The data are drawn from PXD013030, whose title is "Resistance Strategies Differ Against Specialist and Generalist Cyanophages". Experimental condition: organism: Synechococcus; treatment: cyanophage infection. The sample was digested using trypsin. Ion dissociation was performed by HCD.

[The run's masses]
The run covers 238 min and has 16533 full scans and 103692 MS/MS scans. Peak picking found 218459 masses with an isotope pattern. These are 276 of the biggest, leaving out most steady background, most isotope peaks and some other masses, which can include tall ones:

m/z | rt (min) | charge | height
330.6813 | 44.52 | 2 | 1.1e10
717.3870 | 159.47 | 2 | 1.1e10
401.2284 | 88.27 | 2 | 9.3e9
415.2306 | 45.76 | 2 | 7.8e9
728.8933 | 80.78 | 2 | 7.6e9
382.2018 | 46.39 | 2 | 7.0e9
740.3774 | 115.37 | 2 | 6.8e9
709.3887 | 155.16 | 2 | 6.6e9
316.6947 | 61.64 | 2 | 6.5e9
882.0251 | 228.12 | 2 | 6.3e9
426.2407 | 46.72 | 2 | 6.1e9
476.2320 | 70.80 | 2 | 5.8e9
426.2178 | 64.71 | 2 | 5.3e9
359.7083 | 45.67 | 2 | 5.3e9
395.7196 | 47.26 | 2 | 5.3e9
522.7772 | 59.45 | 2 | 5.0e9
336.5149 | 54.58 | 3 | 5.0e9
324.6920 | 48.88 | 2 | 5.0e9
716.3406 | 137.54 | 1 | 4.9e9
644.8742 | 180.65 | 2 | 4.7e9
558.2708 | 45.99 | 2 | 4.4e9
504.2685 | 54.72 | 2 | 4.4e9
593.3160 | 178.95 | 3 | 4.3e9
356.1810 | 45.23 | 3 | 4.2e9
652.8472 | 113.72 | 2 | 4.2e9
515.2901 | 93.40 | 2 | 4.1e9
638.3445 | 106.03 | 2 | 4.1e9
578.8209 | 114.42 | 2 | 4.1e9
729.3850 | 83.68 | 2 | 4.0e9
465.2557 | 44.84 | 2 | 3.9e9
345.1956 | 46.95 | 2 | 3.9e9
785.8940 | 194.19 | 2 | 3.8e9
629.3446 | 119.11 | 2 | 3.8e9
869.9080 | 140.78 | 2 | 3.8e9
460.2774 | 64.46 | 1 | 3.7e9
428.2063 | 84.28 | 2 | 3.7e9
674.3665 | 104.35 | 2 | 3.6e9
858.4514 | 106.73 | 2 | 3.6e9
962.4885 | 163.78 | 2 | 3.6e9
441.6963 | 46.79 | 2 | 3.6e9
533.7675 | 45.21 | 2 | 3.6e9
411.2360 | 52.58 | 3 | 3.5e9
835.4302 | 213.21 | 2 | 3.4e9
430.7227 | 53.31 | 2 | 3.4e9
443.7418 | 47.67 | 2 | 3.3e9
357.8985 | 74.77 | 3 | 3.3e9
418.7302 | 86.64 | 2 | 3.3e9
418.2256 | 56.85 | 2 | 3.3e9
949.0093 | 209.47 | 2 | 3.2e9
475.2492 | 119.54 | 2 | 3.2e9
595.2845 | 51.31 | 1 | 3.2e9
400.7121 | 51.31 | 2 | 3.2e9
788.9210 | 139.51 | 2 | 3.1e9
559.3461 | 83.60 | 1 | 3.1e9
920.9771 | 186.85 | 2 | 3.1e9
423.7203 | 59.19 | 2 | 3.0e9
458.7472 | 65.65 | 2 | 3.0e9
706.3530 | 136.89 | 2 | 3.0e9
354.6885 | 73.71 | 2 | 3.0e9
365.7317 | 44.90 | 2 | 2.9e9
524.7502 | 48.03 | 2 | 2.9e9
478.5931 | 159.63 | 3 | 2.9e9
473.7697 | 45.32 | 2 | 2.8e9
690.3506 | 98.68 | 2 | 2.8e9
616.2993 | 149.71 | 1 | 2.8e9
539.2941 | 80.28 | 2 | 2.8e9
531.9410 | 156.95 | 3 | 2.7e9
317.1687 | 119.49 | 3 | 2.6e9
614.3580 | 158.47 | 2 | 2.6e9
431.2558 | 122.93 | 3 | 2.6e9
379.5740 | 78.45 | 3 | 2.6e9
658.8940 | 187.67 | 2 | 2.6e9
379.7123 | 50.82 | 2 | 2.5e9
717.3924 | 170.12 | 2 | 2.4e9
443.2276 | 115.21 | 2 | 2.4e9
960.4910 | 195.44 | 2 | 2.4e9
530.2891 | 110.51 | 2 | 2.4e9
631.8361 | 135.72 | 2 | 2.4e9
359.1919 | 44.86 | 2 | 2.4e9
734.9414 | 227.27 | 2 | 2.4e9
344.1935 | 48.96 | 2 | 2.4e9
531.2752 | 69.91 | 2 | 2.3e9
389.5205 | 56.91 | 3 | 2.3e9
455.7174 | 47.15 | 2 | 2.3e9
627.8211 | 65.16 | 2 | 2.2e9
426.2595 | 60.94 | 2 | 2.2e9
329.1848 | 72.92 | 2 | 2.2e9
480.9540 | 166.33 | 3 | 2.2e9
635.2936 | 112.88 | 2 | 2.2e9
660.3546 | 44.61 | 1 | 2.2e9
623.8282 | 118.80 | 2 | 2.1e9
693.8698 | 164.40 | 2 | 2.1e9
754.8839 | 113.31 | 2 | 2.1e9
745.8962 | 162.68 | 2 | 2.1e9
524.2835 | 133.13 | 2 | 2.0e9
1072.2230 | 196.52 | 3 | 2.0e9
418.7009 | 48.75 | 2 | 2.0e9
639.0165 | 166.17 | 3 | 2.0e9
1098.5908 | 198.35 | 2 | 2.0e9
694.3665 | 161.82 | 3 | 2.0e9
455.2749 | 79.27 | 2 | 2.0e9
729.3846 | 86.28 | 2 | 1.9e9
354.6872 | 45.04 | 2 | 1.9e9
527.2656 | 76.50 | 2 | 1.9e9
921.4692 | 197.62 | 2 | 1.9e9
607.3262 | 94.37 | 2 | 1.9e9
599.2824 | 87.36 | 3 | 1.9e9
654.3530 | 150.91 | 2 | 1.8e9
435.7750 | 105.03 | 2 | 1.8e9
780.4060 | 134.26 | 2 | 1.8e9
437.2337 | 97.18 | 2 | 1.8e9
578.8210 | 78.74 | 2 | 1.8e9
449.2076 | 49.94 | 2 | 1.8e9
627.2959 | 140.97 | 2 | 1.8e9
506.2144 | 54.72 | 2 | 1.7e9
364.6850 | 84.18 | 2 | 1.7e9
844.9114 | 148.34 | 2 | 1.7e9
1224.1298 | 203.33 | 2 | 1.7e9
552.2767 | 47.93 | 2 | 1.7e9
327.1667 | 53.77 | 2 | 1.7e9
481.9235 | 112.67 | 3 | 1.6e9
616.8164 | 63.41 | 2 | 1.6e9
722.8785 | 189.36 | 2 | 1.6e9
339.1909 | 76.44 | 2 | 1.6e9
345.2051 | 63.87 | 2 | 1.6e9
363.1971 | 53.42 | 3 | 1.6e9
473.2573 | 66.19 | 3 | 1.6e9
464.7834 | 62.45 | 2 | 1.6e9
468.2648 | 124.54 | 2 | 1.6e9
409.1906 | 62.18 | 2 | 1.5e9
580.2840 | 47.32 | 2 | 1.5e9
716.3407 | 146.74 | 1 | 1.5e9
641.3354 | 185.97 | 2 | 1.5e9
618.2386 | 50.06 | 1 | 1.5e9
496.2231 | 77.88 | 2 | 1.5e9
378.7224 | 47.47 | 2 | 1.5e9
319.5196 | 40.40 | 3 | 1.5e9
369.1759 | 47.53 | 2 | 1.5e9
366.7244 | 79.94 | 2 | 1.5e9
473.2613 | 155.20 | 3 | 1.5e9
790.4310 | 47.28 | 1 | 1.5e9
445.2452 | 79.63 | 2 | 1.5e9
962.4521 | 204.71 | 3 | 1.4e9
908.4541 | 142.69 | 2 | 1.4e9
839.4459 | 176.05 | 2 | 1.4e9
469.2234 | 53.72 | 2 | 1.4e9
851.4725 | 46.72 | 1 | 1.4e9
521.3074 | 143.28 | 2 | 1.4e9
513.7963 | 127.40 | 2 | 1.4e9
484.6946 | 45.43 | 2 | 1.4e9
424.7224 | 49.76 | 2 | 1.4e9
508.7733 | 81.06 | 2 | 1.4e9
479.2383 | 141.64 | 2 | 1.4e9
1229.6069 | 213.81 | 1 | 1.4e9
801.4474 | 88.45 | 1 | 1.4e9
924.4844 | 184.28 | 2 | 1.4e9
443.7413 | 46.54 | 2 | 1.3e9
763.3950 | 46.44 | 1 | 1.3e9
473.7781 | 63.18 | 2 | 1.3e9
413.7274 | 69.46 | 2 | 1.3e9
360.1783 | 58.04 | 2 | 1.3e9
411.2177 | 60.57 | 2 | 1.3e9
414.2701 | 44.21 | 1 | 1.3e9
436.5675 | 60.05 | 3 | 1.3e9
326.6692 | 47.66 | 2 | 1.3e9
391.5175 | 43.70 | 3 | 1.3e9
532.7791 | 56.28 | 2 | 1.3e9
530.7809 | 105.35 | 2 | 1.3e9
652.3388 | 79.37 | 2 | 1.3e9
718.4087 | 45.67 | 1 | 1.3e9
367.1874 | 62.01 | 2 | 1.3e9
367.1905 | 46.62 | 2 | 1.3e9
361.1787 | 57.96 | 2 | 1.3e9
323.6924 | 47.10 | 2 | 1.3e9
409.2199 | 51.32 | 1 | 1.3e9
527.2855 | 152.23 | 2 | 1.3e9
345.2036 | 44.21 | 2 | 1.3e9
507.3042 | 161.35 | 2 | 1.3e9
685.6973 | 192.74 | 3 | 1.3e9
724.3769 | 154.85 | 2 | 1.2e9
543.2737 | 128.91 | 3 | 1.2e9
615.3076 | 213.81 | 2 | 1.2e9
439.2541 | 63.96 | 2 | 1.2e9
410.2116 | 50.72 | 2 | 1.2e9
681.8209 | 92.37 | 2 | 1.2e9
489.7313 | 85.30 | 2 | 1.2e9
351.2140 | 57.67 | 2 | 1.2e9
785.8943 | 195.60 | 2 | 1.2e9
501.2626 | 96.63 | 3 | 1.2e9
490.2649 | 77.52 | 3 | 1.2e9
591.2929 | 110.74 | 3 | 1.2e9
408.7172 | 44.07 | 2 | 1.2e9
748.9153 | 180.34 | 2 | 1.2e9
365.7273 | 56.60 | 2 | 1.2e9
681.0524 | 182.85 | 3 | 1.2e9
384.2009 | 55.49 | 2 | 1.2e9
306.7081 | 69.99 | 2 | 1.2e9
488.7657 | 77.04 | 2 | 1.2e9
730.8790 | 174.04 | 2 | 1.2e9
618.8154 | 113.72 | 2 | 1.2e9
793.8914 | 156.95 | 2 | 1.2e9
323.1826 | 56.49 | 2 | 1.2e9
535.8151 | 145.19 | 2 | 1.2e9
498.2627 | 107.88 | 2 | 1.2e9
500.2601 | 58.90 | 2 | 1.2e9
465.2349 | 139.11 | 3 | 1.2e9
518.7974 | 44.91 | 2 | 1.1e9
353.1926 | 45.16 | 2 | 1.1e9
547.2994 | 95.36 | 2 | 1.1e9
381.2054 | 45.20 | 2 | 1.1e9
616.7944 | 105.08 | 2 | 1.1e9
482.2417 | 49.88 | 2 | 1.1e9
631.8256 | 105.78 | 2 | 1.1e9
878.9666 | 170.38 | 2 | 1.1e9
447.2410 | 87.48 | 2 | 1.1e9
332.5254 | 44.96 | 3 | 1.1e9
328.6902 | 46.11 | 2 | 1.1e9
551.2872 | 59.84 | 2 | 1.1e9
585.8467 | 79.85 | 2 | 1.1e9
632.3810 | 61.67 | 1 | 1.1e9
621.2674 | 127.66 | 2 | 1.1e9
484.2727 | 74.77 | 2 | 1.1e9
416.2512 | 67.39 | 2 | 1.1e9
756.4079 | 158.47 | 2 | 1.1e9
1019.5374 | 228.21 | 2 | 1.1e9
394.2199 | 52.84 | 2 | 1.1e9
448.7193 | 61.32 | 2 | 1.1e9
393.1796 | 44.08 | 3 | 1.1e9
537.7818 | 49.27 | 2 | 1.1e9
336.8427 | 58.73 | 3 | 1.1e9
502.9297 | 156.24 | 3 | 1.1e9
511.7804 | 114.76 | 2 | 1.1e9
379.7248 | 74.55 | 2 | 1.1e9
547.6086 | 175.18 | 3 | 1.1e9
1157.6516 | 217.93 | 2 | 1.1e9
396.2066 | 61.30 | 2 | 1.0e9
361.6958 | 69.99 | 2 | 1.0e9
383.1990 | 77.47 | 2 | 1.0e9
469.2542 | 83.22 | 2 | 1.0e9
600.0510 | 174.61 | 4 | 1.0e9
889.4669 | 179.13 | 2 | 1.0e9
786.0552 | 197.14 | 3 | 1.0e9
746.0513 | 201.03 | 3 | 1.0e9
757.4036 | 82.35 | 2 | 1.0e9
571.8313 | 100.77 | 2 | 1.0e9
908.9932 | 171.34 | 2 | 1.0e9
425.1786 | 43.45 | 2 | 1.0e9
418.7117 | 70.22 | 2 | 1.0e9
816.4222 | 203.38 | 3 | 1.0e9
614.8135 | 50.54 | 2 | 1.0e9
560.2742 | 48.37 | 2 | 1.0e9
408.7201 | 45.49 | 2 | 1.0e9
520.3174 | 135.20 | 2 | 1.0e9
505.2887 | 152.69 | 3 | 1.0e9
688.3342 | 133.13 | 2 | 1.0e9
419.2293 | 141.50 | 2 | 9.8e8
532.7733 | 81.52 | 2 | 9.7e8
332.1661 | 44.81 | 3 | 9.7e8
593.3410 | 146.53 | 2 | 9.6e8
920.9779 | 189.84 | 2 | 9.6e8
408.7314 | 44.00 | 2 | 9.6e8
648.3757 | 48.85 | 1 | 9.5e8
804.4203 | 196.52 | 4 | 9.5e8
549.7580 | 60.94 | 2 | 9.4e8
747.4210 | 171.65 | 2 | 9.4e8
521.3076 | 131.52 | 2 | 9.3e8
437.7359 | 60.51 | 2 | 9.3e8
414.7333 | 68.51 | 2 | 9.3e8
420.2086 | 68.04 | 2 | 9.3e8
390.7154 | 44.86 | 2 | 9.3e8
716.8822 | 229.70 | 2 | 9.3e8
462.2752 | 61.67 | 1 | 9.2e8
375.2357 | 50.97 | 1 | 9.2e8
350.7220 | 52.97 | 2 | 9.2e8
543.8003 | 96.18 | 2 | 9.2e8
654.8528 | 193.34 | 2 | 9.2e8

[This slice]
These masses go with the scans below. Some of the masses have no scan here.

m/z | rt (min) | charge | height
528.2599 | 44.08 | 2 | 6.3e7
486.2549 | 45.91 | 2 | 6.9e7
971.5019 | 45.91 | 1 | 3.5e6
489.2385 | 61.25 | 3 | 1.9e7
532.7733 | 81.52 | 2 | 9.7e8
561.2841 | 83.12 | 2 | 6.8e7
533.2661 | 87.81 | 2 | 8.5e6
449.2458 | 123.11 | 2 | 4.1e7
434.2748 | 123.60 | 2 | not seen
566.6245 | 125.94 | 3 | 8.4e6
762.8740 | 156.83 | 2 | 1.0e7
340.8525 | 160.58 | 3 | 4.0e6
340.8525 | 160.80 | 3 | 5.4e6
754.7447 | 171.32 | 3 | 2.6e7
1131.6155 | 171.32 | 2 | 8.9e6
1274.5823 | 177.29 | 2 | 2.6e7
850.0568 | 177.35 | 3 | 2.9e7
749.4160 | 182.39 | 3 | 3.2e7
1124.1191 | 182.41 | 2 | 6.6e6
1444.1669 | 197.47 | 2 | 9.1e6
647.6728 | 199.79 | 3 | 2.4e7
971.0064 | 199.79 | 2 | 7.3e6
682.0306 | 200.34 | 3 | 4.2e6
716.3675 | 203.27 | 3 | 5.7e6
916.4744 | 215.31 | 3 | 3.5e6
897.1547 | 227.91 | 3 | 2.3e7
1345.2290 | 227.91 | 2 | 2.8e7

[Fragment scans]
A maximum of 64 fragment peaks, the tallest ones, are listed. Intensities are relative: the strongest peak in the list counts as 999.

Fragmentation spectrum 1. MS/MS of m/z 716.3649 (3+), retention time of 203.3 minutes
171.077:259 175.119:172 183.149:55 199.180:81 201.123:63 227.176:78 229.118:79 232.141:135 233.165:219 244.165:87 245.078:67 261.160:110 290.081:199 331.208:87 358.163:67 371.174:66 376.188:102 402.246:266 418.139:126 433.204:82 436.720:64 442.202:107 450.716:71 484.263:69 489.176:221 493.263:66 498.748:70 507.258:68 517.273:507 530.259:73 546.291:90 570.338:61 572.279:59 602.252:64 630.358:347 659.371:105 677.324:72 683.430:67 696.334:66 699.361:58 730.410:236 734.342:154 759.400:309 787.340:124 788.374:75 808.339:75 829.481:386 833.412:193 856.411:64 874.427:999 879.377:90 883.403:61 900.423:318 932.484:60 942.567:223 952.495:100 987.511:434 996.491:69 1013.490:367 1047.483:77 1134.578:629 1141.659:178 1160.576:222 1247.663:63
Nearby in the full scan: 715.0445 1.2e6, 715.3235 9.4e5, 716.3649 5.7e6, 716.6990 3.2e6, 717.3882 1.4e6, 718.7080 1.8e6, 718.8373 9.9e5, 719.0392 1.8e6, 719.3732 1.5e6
Hits: {"AKENSPC[+57.0215]LIFIDEIDAVGR": "99%"}
Explained peaks:
175.12,y1
199.18,int LI-CO
201.12,int ID-CO
227.18,int LI
229.12,int ID
232.14,y2
233.17,int IF-CO
245.08,int DE
261.16,int IF
331.21,y3
358.16,int IDE
371.17,int PC[+57.0215]L
376.19,int FID
402.25,y4
442.20,b8-NH3 2+
450.72,b8 2+
498.75,b9-NH3 2+
507.26,b9 2+
517.27,y5
530.26,b5
572.28,b10-NH3 2+
630.36,y6
759.40,y7
787.34,b7
856.41,y8-H2O
874.43,y8
883.40,b8-NH3
900.42,b8
987.51,y9
996.49,b9-NH3
1134.58,y10
1160.58,b10
1247.66,y11

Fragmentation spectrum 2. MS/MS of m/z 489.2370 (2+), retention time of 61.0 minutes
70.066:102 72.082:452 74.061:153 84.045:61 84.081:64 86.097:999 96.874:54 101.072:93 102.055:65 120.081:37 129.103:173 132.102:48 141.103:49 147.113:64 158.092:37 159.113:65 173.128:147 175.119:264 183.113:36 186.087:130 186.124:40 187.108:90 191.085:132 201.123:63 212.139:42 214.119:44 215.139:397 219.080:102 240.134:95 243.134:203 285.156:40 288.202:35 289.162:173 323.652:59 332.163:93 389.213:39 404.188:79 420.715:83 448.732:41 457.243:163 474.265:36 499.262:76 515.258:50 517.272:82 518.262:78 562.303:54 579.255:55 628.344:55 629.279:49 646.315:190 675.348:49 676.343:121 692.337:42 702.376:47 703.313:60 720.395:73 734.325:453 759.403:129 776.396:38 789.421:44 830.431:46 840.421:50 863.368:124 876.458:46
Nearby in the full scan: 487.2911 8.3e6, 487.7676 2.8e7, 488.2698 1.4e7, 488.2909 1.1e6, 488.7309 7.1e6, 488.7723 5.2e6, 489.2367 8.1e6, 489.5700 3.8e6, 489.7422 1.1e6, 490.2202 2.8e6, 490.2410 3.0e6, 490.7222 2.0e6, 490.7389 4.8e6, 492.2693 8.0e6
Hits: {"M[+15.9949]ALQEVDR": "90%"}
Explained peaks:
72.08,imm V
84.05,imm E-H2O
86.10,imm L/I
101.07,imm Q
102.06,imm E
158.09,y1-NH3
175.12,y1
191.09,a2
219.08,b2
332.16,b3
389.21,y3
457.24,p-CH4SO 2+
518.26,y4
629.28,y5-NH3
646.32,y5
759.40,y6
830.43,y7

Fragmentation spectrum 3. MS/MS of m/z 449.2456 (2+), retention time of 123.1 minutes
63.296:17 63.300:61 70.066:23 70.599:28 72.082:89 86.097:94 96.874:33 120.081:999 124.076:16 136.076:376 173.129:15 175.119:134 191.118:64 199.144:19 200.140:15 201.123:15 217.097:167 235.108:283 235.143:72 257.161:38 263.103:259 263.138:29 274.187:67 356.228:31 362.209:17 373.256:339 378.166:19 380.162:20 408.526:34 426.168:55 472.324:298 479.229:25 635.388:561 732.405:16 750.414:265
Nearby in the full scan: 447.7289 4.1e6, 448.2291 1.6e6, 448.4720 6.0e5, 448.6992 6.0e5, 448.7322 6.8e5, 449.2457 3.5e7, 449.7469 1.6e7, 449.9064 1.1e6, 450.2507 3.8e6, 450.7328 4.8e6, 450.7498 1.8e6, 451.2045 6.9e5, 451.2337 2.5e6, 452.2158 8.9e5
Hits: {"FDYVVVR": "99%"}
Explained peaks:
72.08,imm V
120.08,imm F
136.08,imm Y
175.12,y1
199.14,int VV
235.11,a2
235.14,int YV-CO
257.16,y2-NH3
263.10,b2
263.14,int YV
274.19,y2
356.23,y3-NH3
362.21,int YVV
373.26,y3
378.17,int DYV
426.17,b3
472.32,y4
635.39,y5
732.41,y6-H2O
750.41,y6

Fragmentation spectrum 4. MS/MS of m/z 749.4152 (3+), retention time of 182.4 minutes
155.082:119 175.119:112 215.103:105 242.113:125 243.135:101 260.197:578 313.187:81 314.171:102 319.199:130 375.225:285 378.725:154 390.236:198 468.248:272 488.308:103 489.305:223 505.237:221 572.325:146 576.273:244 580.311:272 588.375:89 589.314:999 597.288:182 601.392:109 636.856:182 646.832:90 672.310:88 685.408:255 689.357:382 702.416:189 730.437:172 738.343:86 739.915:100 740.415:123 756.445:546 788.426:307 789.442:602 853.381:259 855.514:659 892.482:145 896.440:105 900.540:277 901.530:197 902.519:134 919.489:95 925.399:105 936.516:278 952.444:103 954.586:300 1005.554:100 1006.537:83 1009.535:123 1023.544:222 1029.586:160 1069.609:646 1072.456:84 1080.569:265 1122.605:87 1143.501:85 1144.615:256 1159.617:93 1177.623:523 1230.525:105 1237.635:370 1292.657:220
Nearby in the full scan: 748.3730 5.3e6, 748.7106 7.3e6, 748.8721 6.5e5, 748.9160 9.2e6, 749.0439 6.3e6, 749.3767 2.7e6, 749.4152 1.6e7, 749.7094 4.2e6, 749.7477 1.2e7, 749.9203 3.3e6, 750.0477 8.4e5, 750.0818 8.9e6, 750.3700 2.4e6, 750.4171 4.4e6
Hits: {"KMLAQLAVVDPGSFSNVVATAK": "99%"}
Explained peaks:
155.08,int PG
215.10,int VD
242.11,int PGS
313.19,int LAQ
314.17,int VVD
319.20,y3
378.73,b7 2+
390.24,y4
489.31,y5
572.33,b5
580.31,y12-H2O 2+
588.38,y6
589.31,y12 2+
646.83,y13 2+
685.41,b6
702.42,y7
756.45,b7
789.44,y8
855.51,b8
919.49,y9-NH3
936.52,y9
954.59,b9
1023.54,y10
1069.61,b10
1080.57,y11
1159.62,y12-H2O
1177.62,y12
1292.66,y13
Apparently also in the isolation window: AVC[+57.0215]QAAEQANADLLVIASQDR [z=3] - y1 175.12, y4 505.24, y5 576.27, y6 689.36, y7 788.43

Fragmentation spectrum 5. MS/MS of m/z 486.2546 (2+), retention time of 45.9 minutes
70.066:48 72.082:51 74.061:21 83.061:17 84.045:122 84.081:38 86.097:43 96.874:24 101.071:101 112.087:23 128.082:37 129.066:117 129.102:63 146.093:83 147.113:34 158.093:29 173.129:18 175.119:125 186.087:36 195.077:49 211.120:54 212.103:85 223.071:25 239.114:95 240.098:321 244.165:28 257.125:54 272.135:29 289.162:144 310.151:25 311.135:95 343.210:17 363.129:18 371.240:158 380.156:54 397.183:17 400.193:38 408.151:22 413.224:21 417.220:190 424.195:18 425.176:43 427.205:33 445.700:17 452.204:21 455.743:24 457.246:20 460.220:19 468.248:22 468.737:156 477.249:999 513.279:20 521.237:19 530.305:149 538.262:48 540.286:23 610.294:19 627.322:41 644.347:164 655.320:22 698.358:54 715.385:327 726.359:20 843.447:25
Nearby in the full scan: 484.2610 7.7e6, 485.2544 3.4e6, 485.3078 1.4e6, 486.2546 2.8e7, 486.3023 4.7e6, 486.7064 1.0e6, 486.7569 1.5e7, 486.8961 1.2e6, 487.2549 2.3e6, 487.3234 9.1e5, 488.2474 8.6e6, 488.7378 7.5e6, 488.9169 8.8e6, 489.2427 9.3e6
Hits: {"QQANLQNR": "99%"}
Explained peaks:
84.05,imm Q-NH3
86.10,imm L/I
101.07,a1
112.09,imm R-NH3
158.09,y1-NH3
175.12,y1
186.09,int AN
239.11,b2-H2O
240.10,b2-NH3
257.13,b2
272.14,y2-NH3
289.16,y2
310.15,b3-H2O
311.14,b3-NH3
400.19,y3-NH3
417.22,y3
424.20,b4-H2O
425.18,b4-NH3
477.25,p-H2O 2+
513.28,y4-NH3
530.31,y4
538.26,b5-NH3
627.32,y5-NH3
644.35,y5
698.36,y6-NH3
715.39,y6
843.45,y7

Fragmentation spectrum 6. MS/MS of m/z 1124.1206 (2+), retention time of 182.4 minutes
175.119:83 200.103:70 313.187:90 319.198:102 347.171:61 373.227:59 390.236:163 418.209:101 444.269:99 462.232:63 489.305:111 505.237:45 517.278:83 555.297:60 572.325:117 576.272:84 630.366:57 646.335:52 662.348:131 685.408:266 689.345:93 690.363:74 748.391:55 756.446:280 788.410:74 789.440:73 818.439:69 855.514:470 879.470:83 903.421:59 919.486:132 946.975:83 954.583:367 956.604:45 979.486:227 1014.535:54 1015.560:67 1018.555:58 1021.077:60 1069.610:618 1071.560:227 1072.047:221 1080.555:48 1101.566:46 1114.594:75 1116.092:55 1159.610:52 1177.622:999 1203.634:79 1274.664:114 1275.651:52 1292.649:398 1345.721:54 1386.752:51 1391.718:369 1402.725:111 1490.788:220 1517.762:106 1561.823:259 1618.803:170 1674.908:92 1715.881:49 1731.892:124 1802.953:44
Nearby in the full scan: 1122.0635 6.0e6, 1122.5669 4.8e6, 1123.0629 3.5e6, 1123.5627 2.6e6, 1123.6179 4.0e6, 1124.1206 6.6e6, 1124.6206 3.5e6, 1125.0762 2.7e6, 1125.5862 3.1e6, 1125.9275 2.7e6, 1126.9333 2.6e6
Hits: {"KMLAQLAVVDPGSFSNVVATAK via the M+1 peak": "99%"}
Explained peaks:
200.10,int AQ
313.19,int LAQ
319.20,y3
373.23,b3
390.24,y4
444.27,b4
489.31,y5
555.30,b5-NH3
572.33,b5
685.41,b6
756.45,b7
855.51,b8
879.47,b17 2+
919.49,y9-NH3
954.58,b9
1069.61,b10
1159.61,y12-H2O
1177.62,y12
1292.65,y13
1391.72,y14
1490.79,y15
1561.82,y16
1674.91,y17
1802.95,y18

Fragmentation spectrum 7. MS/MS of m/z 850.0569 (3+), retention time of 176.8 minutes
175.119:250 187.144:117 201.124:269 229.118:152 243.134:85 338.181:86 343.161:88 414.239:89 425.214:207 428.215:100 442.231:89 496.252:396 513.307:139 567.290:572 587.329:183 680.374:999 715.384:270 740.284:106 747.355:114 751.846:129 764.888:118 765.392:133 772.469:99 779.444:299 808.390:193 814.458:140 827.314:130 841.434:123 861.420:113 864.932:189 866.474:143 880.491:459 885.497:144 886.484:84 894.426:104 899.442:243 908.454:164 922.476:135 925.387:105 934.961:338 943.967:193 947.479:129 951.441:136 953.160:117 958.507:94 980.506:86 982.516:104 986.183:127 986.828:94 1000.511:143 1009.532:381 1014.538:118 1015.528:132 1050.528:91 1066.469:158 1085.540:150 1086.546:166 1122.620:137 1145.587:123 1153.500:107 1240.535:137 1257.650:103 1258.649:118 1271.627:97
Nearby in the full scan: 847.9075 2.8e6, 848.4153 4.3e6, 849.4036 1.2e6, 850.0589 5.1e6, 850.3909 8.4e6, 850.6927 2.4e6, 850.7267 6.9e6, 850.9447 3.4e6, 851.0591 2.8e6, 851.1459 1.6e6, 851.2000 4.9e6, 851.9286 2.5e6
Hits: {"VTSEC[+57.0215]YSPEDNGSLETVIAASYR": "99%"}
Explained peaks:
175.12,y1
201.12,b2
243.13,int LE
338.18,y2
425.21,y3
496.25,y4
567.29,y5
680.37,y6
779.44,y7
861.42,y16 2+
880.49,y8
1009.53,y9
1122.62,y10

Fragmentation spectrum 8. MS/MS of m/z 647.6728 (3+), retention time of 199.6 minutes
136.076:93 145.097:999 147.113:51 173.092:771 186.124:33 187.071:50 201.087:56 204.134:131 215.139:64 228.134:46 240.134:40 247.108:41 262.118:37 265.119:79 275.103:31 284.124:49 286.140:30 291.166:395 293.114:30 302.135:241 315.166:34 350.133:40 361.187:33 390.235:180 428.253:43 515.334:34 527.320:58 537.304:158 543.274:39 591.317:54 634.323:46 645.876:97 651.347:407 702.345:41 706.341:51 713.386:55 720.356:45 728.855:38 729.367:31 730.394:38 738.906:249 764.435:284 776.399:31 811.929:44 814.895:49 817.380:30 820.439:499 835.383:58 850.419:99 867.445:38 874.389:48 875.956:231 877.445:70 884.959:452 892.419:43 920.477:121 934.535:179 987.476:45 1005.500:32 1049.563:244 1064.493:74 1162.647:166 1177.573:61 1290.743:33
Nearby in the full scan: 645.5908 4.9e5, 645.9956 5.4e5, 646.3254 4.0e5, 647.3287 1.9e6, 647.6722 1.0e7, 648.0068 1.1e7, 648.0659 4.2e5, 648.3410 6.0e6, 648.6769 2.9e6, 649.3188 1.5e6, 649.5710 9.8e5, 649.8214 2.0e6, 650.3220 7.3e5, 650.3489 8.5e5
Hits: {"TAEYGEKLDGLLNFVSGK": "99%"}
Explained peaks:
136.08,imm Y
145.10,a2
147.11,y1
173.09,b2
186.12,y2-H2O
187.07,int GE
201.09,int AE
204.13,y2
228.13,int LN
262.12,int NF
265.12,int EY-CO
275.10,int EY-H2O
284.12,b3-H2O
286.14,int LDG
291.17,y3
293.11,int EY
302.14,b3
315.17,int GEK
350.13,int EYG
361.19,int NFV
390.24,y4
428.25,int GEKL
537.30,y5
634.32,y6-NH3
645.88,y12 2+
651.35,y6
730.39,y14-NH3 2+
738.91,y14 2+
764.44,y7
811.93,y15-NH3 2+
820.44,y15 2+
875.96,y16-H2O 2+
884.96,y16 2+
920.48,y17 2+
934.54,y9
1049.56,y10
1064.49,b10
1162.65,y11
1177.57,b11
1290.74,y12

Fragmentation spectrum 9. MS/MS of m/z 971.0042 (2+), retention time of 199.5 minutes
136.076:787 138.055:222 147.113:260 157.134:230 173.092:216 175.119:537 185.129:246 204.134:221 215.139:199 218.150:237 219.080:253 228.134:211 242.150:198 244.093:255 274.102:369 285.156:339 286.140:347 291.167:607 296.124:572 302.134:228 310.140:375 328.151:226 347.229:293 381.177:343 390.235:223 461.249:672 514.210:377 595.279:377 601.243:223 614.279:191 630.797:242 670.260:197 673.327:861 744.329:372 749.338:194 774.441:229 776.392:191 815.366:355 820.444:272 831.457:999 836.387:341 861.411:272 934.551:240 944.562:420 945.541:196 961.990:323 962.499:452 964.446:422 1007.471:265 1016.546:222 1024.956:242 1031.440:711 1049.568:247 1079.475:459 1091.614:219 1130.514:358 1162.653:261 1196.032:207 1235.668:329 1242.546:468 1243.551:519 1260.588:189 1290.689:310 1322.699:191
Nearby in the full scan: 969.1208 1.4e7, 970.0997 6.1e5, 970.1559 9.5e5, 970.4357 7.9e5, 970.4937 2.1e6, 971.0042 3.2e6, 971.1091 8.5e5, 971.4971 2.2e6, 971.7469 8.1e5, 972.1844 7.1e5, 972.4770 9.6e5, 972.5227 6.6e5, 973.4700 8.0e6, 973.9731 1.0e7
Same neutral mass as scan 8, in a different charge state and at about the same time. Shared peaks include that scan's y1, y2, y3, y4, y9, y10, y11 and y15 2+.
Hits: {"TAEYGEKLDGLLNFVSGK": "99%"}
Explained peaks:
136.08,imm Y
147.11,y1
173.09,b2
204.13,y2
286.14,int LDG
291.17,y3
302.13,b3
390.24,y4
776.39,b14 2+
820.44,y15 2+
934.55,y9
961.99,p-H2O 2+
962.50,p-NH3 2+
1007.47,b9
1049.57,y10
1162.65,y11

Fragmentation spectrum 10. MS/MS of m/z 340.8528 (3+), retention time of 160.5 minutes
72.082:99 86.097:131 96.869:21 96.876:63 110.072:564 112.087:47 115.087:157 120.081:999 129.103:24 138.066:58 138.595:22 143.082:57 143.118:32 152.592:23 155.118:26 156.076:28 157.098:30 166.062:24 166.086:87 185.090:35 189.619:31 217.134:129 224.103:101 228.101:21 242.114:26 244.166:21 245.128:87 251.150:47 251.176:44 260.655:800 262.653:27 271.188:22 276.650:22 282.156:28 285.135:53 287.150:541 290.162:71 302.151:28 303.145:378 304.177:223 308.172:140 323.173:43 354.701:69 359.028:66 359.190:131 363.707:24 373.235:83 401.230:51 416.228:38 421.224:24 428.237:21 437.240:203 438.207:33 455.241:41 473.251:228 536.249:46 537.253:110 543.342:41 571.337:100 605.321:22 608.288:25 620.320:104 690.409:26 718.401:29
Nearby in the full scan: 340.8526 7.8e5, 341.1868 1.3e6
Hits: {"FRPFGIHF": "99%"}
Explained peaks:
86.10,imm L/I
110.07,imm H
112.09,imm R-NH3
120.08,imm F
152.59,b2 2+
166.09,y1
217.13,int PF-CO
245.13,int PF
251.15,int IH
285.14,y2-H2O
287.15,b2-NH3
302.15,int PFG
303.15,y2
304.18,b2
308.17,int GIH
359.19,y6 2+
373.24,a3
401.23,b3
416.23,y3
428.24,b7 2+
437.24,y7 2+
455.24,y4-H2O
473.25,y4
605.32,b5
620.32,y5
690.41,a6
718.40,b6

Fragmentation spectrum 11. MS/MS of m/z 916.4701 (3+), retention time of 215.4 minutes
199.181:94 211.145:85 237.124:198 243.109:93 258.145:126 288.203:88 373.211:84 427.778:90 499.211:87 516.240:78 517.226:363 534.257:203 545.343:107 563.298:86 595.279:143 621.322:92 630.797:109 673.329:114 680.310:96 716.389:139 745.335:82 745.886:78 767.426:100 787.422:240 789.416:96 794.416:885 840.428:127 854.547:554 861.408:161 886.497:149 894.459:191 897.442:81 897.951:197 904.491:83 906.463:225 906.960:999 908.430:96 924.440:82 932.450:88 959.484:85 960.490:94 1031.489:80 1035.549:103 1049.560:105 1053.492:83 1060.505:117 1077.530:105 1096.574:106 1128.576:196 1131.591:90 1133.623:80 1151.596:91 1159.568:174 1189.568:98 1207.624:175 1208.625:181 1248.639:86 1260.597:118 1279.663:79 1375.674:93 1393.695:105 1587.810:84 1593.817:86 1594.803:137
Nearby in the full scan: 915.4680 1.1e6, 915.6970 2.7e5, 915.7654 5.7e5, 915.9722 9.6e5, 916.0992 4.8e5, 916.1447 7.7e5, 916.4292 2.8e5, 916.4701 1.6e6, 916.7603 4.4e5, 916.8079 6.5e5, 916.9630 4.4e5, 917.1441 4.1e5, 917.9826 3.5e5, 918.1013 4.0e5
Hits: {"FSTDQPLGLAEPPC[+57.0215]DTYPLVLTVGR via the M+1 peak": "90%"}
Explained peaks:
258.15,int TVG
427.78,y8 2+
545.34,y5
745.89,y13 2+
794.42,y14 2+
854.55,y8
894.46,y16 2+
959.48,b9
960.49,b9 isotope
1159.57,b11
1587.81,y14

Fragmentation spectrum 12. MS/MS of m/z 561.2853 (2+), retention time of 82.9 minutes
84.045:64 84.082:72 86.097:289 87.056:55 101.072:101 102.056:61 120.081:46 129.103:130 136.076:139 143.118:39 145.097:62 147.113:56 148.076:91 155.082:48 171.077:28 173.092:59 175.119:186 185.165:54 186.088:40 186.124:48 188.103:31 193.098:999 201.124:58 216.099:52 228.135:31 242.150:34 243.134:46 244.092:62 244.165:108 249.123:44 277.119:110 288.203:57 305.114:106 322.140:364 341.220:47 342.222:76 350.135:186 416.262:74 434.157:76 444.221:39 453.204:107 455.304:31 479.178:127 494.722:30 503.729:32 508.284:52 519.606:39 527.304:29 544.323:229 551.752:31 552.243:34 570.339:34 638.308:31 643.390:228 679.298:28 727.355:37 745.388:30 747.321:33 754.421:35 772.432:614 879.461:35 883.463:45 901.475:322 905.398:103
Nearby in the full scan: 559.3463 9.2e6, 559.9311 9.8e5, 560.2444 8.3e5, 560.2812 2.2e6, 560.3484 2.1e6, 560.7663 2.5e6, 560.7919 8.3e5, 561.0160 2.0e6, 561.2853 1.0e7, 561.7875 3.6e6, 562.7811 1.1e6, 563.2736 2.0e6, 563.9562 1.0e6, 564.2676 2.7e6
Hits: {"[+57.0215]-YEEVQQLR": "85%"}
Explained peaks:
84.05,imm E-H2O
86.10,imm L/I
101.07,imm Q
102.06,imm E
136.08,imm Y
175.12,y1
193.10,a1
228.14,int VQ
242.15,int QL
288.20,y2
322.14,a2
350.14,b2
416.26,y3
479.18,b3
544.32,y4
643.39,y5
754.42,y6-H2O
772.43,y6
883.46,y7-H2O
901.48,y7

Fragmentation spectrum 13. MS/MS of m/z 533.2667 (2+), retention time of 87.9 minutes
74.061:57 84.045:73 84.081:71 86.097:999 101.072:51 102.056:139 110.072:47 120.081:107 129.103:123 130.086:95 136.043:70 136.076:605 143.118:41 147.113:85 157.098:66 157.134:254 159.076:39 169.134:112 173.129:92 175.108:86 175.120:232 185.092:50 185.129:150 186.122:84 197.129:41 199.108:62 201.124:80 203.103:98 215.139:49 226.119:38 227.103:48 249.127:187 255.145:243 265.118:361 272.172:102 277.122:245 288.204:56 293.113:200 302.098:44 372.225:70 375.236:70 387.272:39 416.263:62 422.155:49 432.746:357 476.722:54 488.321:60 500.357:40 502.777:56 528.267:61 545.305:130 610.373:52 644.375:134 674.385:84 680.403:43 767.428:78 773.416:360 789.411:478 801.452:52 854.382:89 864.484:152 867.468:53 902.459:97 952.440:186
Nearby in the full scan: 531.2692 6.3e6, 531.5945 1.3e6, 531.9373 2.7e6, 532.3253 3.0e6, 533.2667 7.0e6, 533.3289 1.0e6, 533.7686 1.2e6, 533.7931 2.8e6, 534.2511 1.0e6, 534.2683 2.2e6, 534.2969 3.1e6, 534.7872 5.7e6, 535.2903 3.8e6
Compared with scan 12, the neutral mass is about 56.04 Da lighter. Shared peaks include that scan's y1, y2 and y3.
Hits: {"YEEVQ[+0.9840]QLR": "95%"}
Explained peaks:
84.05,imm E-H2O
86.10,imm L/I
101.07,imm Q
102.06,imm E
136.08,imm Y
175.12,y1
265.12,a2
288.20,y2
293.11,b2
416.26,y3
422.16,b3
545.31,y4
644.38,y5
773.42,y6
902.46,y7

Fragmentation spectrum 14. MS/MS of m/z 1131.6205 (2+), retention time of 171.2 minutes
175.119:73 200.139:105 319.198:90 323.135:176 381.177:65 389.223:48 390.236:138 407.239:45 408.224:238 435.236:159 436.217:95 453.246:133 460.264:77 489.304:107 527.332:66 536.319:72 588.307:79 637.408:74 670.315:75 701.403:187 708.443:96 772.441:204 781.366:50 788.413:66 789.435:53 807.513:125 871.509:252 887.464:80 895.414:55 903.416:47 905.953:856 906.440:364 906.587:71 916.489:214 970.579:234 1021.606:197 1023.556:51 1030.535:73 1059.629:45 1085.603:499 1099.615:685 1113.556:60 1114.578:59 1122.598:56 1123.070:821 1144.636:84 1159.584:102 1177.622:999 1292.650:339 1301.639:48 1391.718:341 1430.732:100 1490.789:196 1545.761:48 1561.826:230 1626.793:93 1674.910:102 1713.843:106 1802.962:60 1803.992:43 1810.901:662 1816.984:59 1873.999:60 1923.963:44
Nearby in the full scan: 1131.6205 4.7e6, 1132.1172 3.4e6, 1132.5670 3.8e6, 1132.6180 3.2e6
Relative to scan 4, the neutral mass is about 16.00 Da heavier. Shared peaks include scan 4's y3, y4, y5, y10, y12 and y13. Moved by the same mass: scan 4's b6 to 701.40, b7 to 772.44, b8 to 871.51, b9 to 970.58, b10 to 1085.60.
Hits: {"KM[+15.9949]LAQLAVVDPGSFSNVVATAK": "90%"}
Explained peaks:
200.14,y2-H2O
319.20,y3
389.22,b3
390.24,y4
460.26,b4
489.30,y5
637.41,b6-CH4SO
701.40,b6
708.44,b7-CH4SO
772.44,b7
807.51,b8-CH4SO
871.51,b8
887.46,b17 2+
970.58,b9
1021.61,b10-CH4SO
1023.56,y10
1085.60,b10
1099.62,p-CH4SO 2+
1177.62,y12
1292.65,y13
1391.72,y14
1490.79,y15
1561.83,y16
1674.91,y17
1802.96,y18
1874.00,y19
Apparently also in the isolation window: QPNIPPADATVENPPADLFTR [z=2] - y1 175.12, b4 453.25, y4 536.32, y8 916.49, y9 1030.54, y10 1159.58, y13 1430.73, y14 1545.76, y16 1713.84, y17 1810.90

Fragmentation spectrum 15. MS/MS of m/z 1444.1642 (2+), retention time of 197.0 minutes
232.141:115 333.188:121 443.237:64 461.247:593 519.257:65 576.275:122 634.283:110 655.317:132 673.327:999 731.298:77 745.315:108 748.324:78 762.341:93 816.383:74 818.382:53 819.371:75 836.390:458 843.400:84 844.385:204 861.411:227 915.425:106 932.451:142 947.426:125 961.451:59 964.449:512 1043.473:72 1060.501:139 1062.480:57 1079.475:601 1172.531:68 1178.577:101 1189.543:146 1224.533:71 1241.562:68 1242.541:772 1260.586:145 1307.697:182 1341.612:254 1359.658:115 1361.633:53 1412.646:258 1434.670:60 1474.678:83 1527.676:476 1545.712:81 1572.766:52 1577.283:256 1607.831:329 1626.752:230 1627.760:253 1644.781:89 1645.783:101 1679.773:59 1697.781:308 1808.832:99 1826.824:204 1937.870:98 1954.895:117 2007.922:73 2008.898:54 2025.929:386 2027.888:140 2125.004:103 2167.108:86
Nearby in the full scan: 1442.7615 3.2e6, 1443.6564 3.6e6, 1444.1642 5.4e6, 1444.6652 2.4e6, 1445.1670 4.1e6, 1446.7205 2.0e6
Hits: none found

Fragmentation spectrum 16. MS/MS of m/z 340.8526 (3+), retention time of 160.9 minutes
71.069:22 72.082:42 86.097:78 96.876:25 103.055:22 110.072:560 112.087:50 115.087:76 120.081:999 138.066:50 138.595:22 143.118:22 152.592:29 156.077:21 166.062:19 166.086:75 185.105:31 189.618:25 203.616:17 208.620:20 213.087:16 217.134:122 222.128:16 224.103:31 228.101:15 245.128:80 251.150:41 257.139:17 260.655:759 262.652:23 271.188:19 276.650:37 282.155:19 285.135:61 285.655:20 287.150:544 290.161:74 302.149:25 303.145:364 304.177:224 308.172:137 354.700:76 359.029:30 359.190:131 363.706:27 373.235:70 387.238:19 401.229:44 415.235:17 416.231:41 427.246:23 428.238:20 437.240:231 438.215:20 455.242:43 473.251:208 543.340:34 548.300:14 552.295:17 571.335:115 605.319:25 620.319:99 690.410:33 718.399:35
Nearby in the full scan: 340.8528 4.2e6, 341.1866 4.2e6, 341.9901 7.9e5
Same precursor as scan 10 and at about the same time. Shared peaks include scan 10's b7 2+, y1, y2, y3, y4, y5, y6 2+ and y7 2+.
Hits: {"FRPFGIHF": "99%"}
Explained peaks:
86.10,imm L/I
110.07,imm H
112.09,imm R-NH3
120.08,imm F
152.59,b2 2+
166.09,y1
208.62,y3 2+
217.13,int PF-CO
245.13,int PF
251.15,int IH
285.14,y2-H2O
287.15,b2-NH3
302.15,int PFG
303.15,y2
304.18,b2
308.17,int GIH
359.19,y6 2+
373.24,a3
401.23,b3
415.24,int PFGI
416.23,y3
428.24,b7 2+
437.24,y7 2+
455.24,y4-H2O
473.25,y4
548.30,b4
552.30,int PFGIH
605.32,b5
620.32,y5
690.41,a6
718.40,b6

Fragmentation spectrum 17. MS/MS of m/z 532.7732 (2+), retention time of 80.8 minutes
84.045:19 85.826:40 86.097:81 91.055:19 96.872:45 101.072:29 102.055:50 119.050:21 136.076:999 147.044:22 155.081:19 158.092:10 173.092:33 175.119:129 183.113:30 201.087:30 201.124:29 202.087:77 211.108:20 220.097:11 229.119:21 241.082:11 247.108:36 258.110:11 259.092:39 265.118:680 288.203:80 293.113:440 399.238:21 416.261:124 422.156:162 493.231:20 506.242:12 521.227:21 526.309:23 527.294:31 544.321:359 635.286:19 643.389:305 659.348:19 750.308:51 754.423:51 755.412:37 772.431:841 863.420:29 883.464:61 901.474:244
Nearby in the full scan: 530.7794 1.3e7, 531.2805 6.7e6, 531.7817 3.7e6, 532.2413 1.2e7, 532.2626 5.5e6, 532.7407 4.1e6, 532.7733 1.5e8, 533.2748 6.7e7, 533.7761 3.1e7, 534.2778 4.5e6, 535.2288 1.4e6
Compared with scan 12, the neutral mass is about 57.02 Da lighter. Recurring here: that scan's y1, y2, y3, y4, y5, y6 and y7. Moved by the same mass: that scan's b2 to 293.11, b3 to 422.16.
Hits: {"YEEVQQLR": "99%"}
Explained peaks:
84.05,imm E-H2O
86.10,imm L/I
101.07,imm Q
102.06,imm E
136.08,imm Y
158.09,y1-NH3
175.12,y1
201.12,int EV-CO
211.11,int EV-H2O
229.12,int EV
241.08,int EE-H2O
259.09,int EE
265.12,a2
288.20,y2
293.11,b2
399.24,y3-NH3
416.26,y3
422.16,b3
493.23,a4
521.23,b4
526.31,y4-H2O
527.29,y4-NH3
544.32,y4
643.39,y5
754.42,y6-H2O
755.41,y6-NH3
772.43,y6
883.46,y7-H2O
901.47,y7

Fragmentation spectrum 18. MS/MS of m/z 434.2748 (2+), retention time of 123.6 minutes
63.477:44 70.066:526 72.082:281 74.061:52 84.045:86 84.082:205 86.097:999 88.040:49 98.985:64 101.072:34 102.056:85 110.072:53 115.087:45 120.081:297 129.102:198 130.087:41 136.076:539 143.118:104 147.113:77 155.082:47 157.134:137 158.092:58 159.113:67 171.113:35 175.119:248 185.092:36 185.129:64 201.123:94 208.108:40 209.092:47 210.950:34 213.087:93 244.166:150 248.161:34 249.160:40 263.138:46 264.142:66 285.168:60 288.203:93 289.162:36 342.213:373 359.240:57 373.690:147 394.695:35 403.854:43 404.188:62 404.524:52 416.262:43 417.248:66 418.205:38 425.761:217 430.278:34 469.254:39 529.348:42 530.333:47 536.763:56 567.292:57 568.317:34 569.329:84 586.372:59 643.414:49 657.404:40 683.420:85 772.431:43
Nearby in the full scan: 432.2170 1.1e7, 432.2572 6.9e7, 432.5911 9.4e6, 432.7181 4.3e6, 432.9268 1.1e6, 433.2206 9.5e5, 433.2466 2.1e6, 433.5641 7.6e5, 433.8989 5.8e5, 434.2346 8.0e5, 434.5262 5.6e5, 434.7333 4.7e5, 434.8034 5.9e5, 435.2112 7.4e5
Hits: {"AIPGIQLR": "99%"}
Explained peaks:
70.07,imm P
84.05,imm Q-NH3
86.10,imm L/I
101.07,imm Q
143.12,int GI-CO
155.08,int PG
157.13,a2
158.09,y1-NH3
171.11,int GI
175.12,y1
185.13,b2
288.20,y2
342.21,y6 2+
416.26,y3
425.76,p-NH3 2+
529.35,y4
586.37,y5
683.42,y6

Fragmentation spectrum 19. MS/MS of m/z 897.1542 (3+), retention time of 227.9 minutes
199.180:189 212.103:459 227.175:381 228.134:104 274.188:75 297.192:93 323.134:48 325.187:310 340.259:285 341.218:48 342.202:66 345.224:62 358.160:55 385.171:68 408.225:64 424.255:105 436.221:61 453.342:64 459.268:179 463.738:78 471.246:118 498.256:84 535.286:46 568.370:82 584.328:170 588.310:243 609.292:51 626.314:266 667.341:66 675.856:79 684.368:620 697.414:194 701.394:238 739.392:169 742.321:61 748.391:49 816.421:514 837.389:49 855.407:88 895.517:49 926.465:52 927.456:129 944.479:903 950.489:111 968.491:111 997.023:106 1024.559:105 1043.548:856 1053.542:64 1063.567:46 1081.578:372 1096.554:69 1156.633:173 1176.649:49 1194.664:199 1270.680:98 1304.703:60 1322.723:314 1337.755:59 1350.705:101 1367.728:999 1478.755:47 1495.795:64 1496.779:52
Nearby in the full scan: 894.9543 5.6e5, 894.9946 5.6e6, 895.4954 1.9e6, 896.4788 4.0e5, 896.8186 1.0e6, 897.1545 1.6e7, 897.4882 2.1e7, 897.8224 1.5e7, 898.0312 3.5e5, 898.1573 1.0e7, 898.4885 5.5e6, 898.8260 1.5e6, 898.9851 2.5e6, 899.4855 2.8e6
Hits: {"LLLLDEPTEGIQPNIVQDIENAVR": "99%"}
Explained peaks:
199.18,a2
212.10,int PN
227.18,b2
228.13,int NI
274.19,y2
325.19,int PNI
340.26,b3
341.22,int IVQ
342.20,int LLD
345.22,y3
358.16,int LDE
385.17,int PTEG
424.26,int PNIV
453.34,b4
459.27,y4
463.74,y8-H2O 2+
471.25,int LLDE
498.26,int PTEGI
568.37,b5
588.31,y5
626.31,int PTEGIQ
667.34,int PNIVQD
675.86,y12-NH3 2+
684.37,y12 2+
697.41,b6
701.39,y6
739.39,y13-H2O 2+
748.39,y13 2+
816.42,y7
895.52,b8
926.47,y8-H2O
927.46,y8-NH3
944.48,y8
997.02,y18 2+
1024.56,b9
1043.55,y9
1063.57,b10-H2O
1081.58,b10
1156.63,y10
1176.65,b11-H2O
1194.66,b11
1270.68,y11
1304.70,b12-H2O
1322.72,b12
1350.71,y12-NH3
1367.73,y12
1478.76,y13-NH3
1495.80,y13

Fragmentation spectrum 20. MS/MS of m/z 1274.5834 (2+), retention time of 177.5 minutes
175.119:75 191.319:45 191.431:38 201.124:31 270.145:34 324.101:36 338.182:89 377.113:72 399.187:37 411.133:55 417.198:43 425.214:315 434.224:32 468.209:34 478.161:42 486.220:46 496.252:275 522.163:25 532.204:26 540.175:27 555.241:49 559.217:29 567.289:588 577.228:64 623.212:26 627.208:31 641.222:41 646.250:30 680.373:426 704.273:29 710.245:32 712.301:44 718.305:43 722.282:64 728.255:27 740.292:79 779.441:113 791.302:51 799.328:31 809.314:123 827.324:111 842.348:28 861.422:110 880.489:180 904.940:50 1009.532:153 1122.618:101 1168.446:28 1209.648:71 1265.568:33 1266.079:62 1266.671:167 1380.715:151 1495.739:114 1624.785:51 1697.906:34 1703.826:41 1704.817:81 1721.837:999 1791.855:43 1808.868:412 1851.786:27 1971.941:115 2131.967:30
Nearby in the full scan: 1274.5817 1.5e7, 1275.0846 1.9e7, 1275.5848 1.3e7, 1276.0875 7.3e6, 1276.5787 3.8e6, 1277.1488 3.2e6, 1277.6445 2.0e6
Same neutral mass as scan 7, in a different charge state. Recurring here: scan 7's y4, y5, y6, y7, y8, y9, y10 and y16 2+.
Hits: {"VTSEC[+57.0215]YSPEDNGSLETVIAASYR": "99%"}
Explained peaks:
175.12,y1
201.12,b2
270.15,b3-H2O
324.10,int C[+57.0215]Y
338.18,y2
377.11,int SEC[+57.0215]
399.19,b4-H2O
411.13,int C[+57.0215]YS
417.20,b4
425.21,y3
478.16,int TSEC[+57.0215]
496.25,y4
540.18,int SEC[+57.0215]Y
559.22,b5-H2O
567.29,y5
577.23,b5
680.37,y6
712.30,a6
722.28,b6-H2O
740.29,b6
779.44,y7
799.33,a7
809.31,b7-H2O
827.32,b7
861.42,y16 2+
880.49,y8
904.94,y17 2+
1009.53,y9
1122.62,y10
1168.45,b10
1209.65,y11
1265.57,p-H2O 2+
1266.08,p-H2O 2+ isotope
1266.67,y12
1380.72,y13
1495.74,y14
1624.79,y15
1703.83,y16-H2O
1704.82,y16-NH3
1721.84,y16
1791.86,y17-NH3
1808.87,y17
1971.94,y18
2131.97,y19

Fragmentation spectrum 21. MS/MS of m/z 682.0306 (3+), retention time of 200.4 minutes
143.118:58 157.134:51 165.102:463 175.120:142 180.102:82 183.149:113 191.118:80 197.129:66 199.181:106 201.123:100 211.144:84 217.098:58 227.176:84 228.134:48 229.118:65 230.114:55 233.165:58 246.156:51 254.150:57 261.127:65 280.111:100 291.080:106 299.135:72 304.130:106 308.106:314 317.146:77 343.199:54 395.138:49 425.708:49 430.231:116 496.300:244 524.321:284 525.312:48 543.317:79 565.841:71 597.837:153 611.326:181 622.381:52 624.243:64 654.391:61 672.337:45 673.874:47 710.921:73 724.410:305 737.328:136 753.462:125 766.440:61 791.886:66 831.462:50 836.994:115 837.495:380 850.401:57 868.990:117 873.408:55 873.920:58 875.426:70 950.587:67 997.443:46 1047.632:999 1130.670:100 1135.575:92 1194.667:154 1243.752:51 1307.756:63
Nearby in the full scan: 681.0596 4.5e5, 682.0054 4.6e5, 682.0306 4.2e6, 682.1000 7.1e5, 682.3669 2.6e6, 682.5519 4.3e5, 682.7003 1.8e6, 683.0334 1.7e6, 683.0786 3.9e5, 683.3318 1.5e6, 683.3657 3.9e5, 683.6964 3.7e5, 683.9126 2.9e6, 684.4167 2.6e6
Hits: {"FC[+57.0215]STQLLM[+15.9949]PLLIDHLAR": "99%"}
Explained peaks:
175.12,y1
183.15,int PL-CO
199.18,int LL-CO
201.12,int ID-CO
211.14,int PL
227.18,int LL
229.12,int ID
230.11,int TQ
246.16,y2
261.13,int LM[+15.9949]
280.11,a2
299.14,int STQ-H2O
308.11,b2
317.15,int STQ
343.20,int TQL
395.14,b3
430.23,int STQL
496.30,y4
524.32,y9 2+
565.84,y10-CH4SO 2+
597.84,y10 2+
611.33,y5
624.24,b5
710.92,y12 2+
724.41,y6
737.33,b6
766.44,y13-NH3 2+
836.99,y15-CH4SO 2+
837.50,y7
868.99,y15 2+
950.59,y8
997.44,b8
1047.63,y9
1130.67,y10-CH4SO
1194.67,y10
1243.75,y11-CH4SO
1307.76,y11

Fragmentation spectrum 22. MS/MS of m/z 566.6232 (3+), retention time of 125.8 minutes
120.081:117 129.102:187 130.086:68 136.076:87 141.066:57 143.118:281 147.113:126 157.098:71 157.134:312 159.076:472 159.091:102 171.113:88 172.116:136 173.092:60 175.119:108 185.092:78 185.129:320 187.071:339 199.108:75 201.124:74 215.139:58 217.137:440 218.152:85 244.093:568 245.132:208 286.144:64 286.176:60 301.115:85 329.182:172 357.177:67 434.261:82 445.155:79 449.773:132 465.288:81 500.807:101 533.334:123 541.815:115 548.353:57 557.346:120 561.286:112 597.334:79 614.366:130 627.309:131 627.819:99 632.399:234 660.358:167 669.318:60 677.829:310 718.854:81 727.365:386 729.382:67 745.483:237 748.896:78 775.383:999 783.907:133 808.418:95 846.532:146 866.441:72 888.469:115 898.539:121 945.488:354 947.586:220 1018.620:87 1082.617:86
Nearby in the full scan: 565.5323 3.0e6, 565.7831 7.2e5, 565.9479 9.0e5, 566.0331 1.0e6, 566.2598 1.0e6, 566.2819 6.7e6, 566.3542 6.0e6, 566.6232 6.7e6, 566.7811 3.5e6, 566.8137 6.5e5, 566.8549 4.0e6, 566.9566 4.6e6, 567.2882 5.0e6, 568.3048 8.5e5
Hits: {"MLVTC[+57.0215]LNHDGPTALR": "99%"}
Explained peaks:
175.12,y1
217.14,a2
245.13,b2
286.18,int TAL
557.35,y5
597.33,y6-NH3
614.37,y6
627.31,y11 2+
669.32,y12-NH3 2+
677.83,y12 2+
718.85,y13-NH3 2+
727.37,y13 2+
729.38,y7
775.38,y14-NH3 2+
783.91,y14 2+
866.44,y8

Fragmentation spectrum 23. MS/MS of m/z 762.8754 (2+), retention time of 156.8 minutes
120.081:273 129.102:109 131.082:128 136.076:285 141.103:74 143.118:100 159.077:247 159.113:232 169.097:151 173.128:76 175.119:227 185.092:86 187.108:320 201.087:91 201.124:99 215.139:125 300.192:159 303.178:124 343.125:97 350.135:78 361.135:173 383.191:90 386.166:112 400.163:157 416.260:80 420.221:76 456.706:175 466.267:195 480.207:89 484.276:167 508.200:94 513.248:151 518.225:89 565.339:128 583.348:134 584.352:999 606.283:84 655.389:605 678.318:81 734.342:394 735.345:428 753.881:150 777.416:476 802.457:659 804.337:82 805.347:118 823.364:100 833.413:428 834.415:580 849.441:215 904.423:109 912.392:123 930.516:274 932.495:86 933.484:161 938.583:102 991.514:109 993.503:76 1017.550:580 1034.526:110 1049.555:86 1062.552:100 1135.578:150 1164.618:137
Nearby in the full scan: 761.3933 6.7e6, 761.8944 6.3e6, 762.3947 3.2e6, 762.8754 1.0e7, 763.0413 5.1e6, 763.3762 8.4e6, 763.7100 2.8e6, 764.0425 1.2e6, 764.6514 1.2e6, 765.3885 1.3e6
Hits: {"SASDFSQFAPALQR": "99%"}
Explained peaks:
120.08,imm F
131.08,a2
159.08,b2
175.12,y1
303.18,y2
343.13,b4-H2O
350.14,int SDF
361.14,b4
416.26,y3
480.21,a5
508.20,b5
584.35,y5
655.39,y6
802.46,y7
930.52,y8
1017.55,y9
1164.62,y10

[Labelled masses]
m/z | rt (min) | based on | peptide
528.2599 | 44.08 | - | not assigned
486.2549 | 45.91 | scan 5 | QQANLQNR
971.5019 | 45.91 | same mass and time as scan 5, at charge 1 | QQANLQNR
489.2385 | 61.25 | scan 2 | M[+15.9949]ALQEVDR
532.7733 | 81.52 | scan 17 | YEEVQQLR
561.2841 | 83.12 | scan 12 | [+57.0215]-YEEVQQLR
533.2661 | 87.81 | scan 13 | YEEVQ[+0.9840]QLR
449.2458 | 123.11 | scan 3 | FDYVVVR
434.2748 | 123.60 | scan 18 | AIPGIQLR
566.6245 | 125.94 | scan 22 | MLVTC[+57.0215]LNHDGPTALR
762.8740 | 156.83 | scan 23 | SASDFSQFAPALQR
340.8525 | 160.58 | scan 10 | FRPFGIHF
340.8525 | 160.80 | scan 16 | FRPFGIHF
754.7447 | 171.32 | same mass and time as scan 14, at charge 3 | KM[+15.9949]LAQLAVVDPGSFSNVVATAK
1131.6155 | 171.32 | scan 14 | KM[+15.9949]LAQLAVVDPGSFSNVVATAK
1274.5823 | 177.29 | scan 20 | VTSEC[+57.0215]YSPEDNGSLETVIAASYR
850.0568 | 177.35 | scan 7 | VTSEC[+57.0215]YSPEDNGSLETVIAASYR
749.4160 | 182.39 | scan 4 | KMLAQLAVVDPGSFSNVVATAK
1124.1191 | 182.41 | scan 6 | KMLAQLAVVDPGSFSNVVATAK via the M+1 peak
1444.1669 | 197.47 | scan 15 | not assigned
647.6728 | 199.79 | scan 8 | TAEYGEKLDGLLNFVSGK
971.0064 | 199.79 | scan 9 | TAEYGEKLDGLLNFVSGK
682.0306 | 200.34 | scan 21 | FC[+57.0215]STQLLM[+15.9949]PLLIDHLAR
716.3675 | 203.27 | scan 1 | AKENSPC[+57.0215]LIFIDEIDAVGR
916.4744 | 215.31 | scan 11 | FSTDQPLGLAEPPC[+57.0215]DTYPLVLTVGR via the M+1 peak
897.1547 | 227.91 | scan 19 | LLLLDEPTEGIQPNIVQDIENAVR
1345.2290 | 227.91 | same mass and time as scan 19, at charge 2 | LLLLDEPTEGIQPNIVQDIENAVR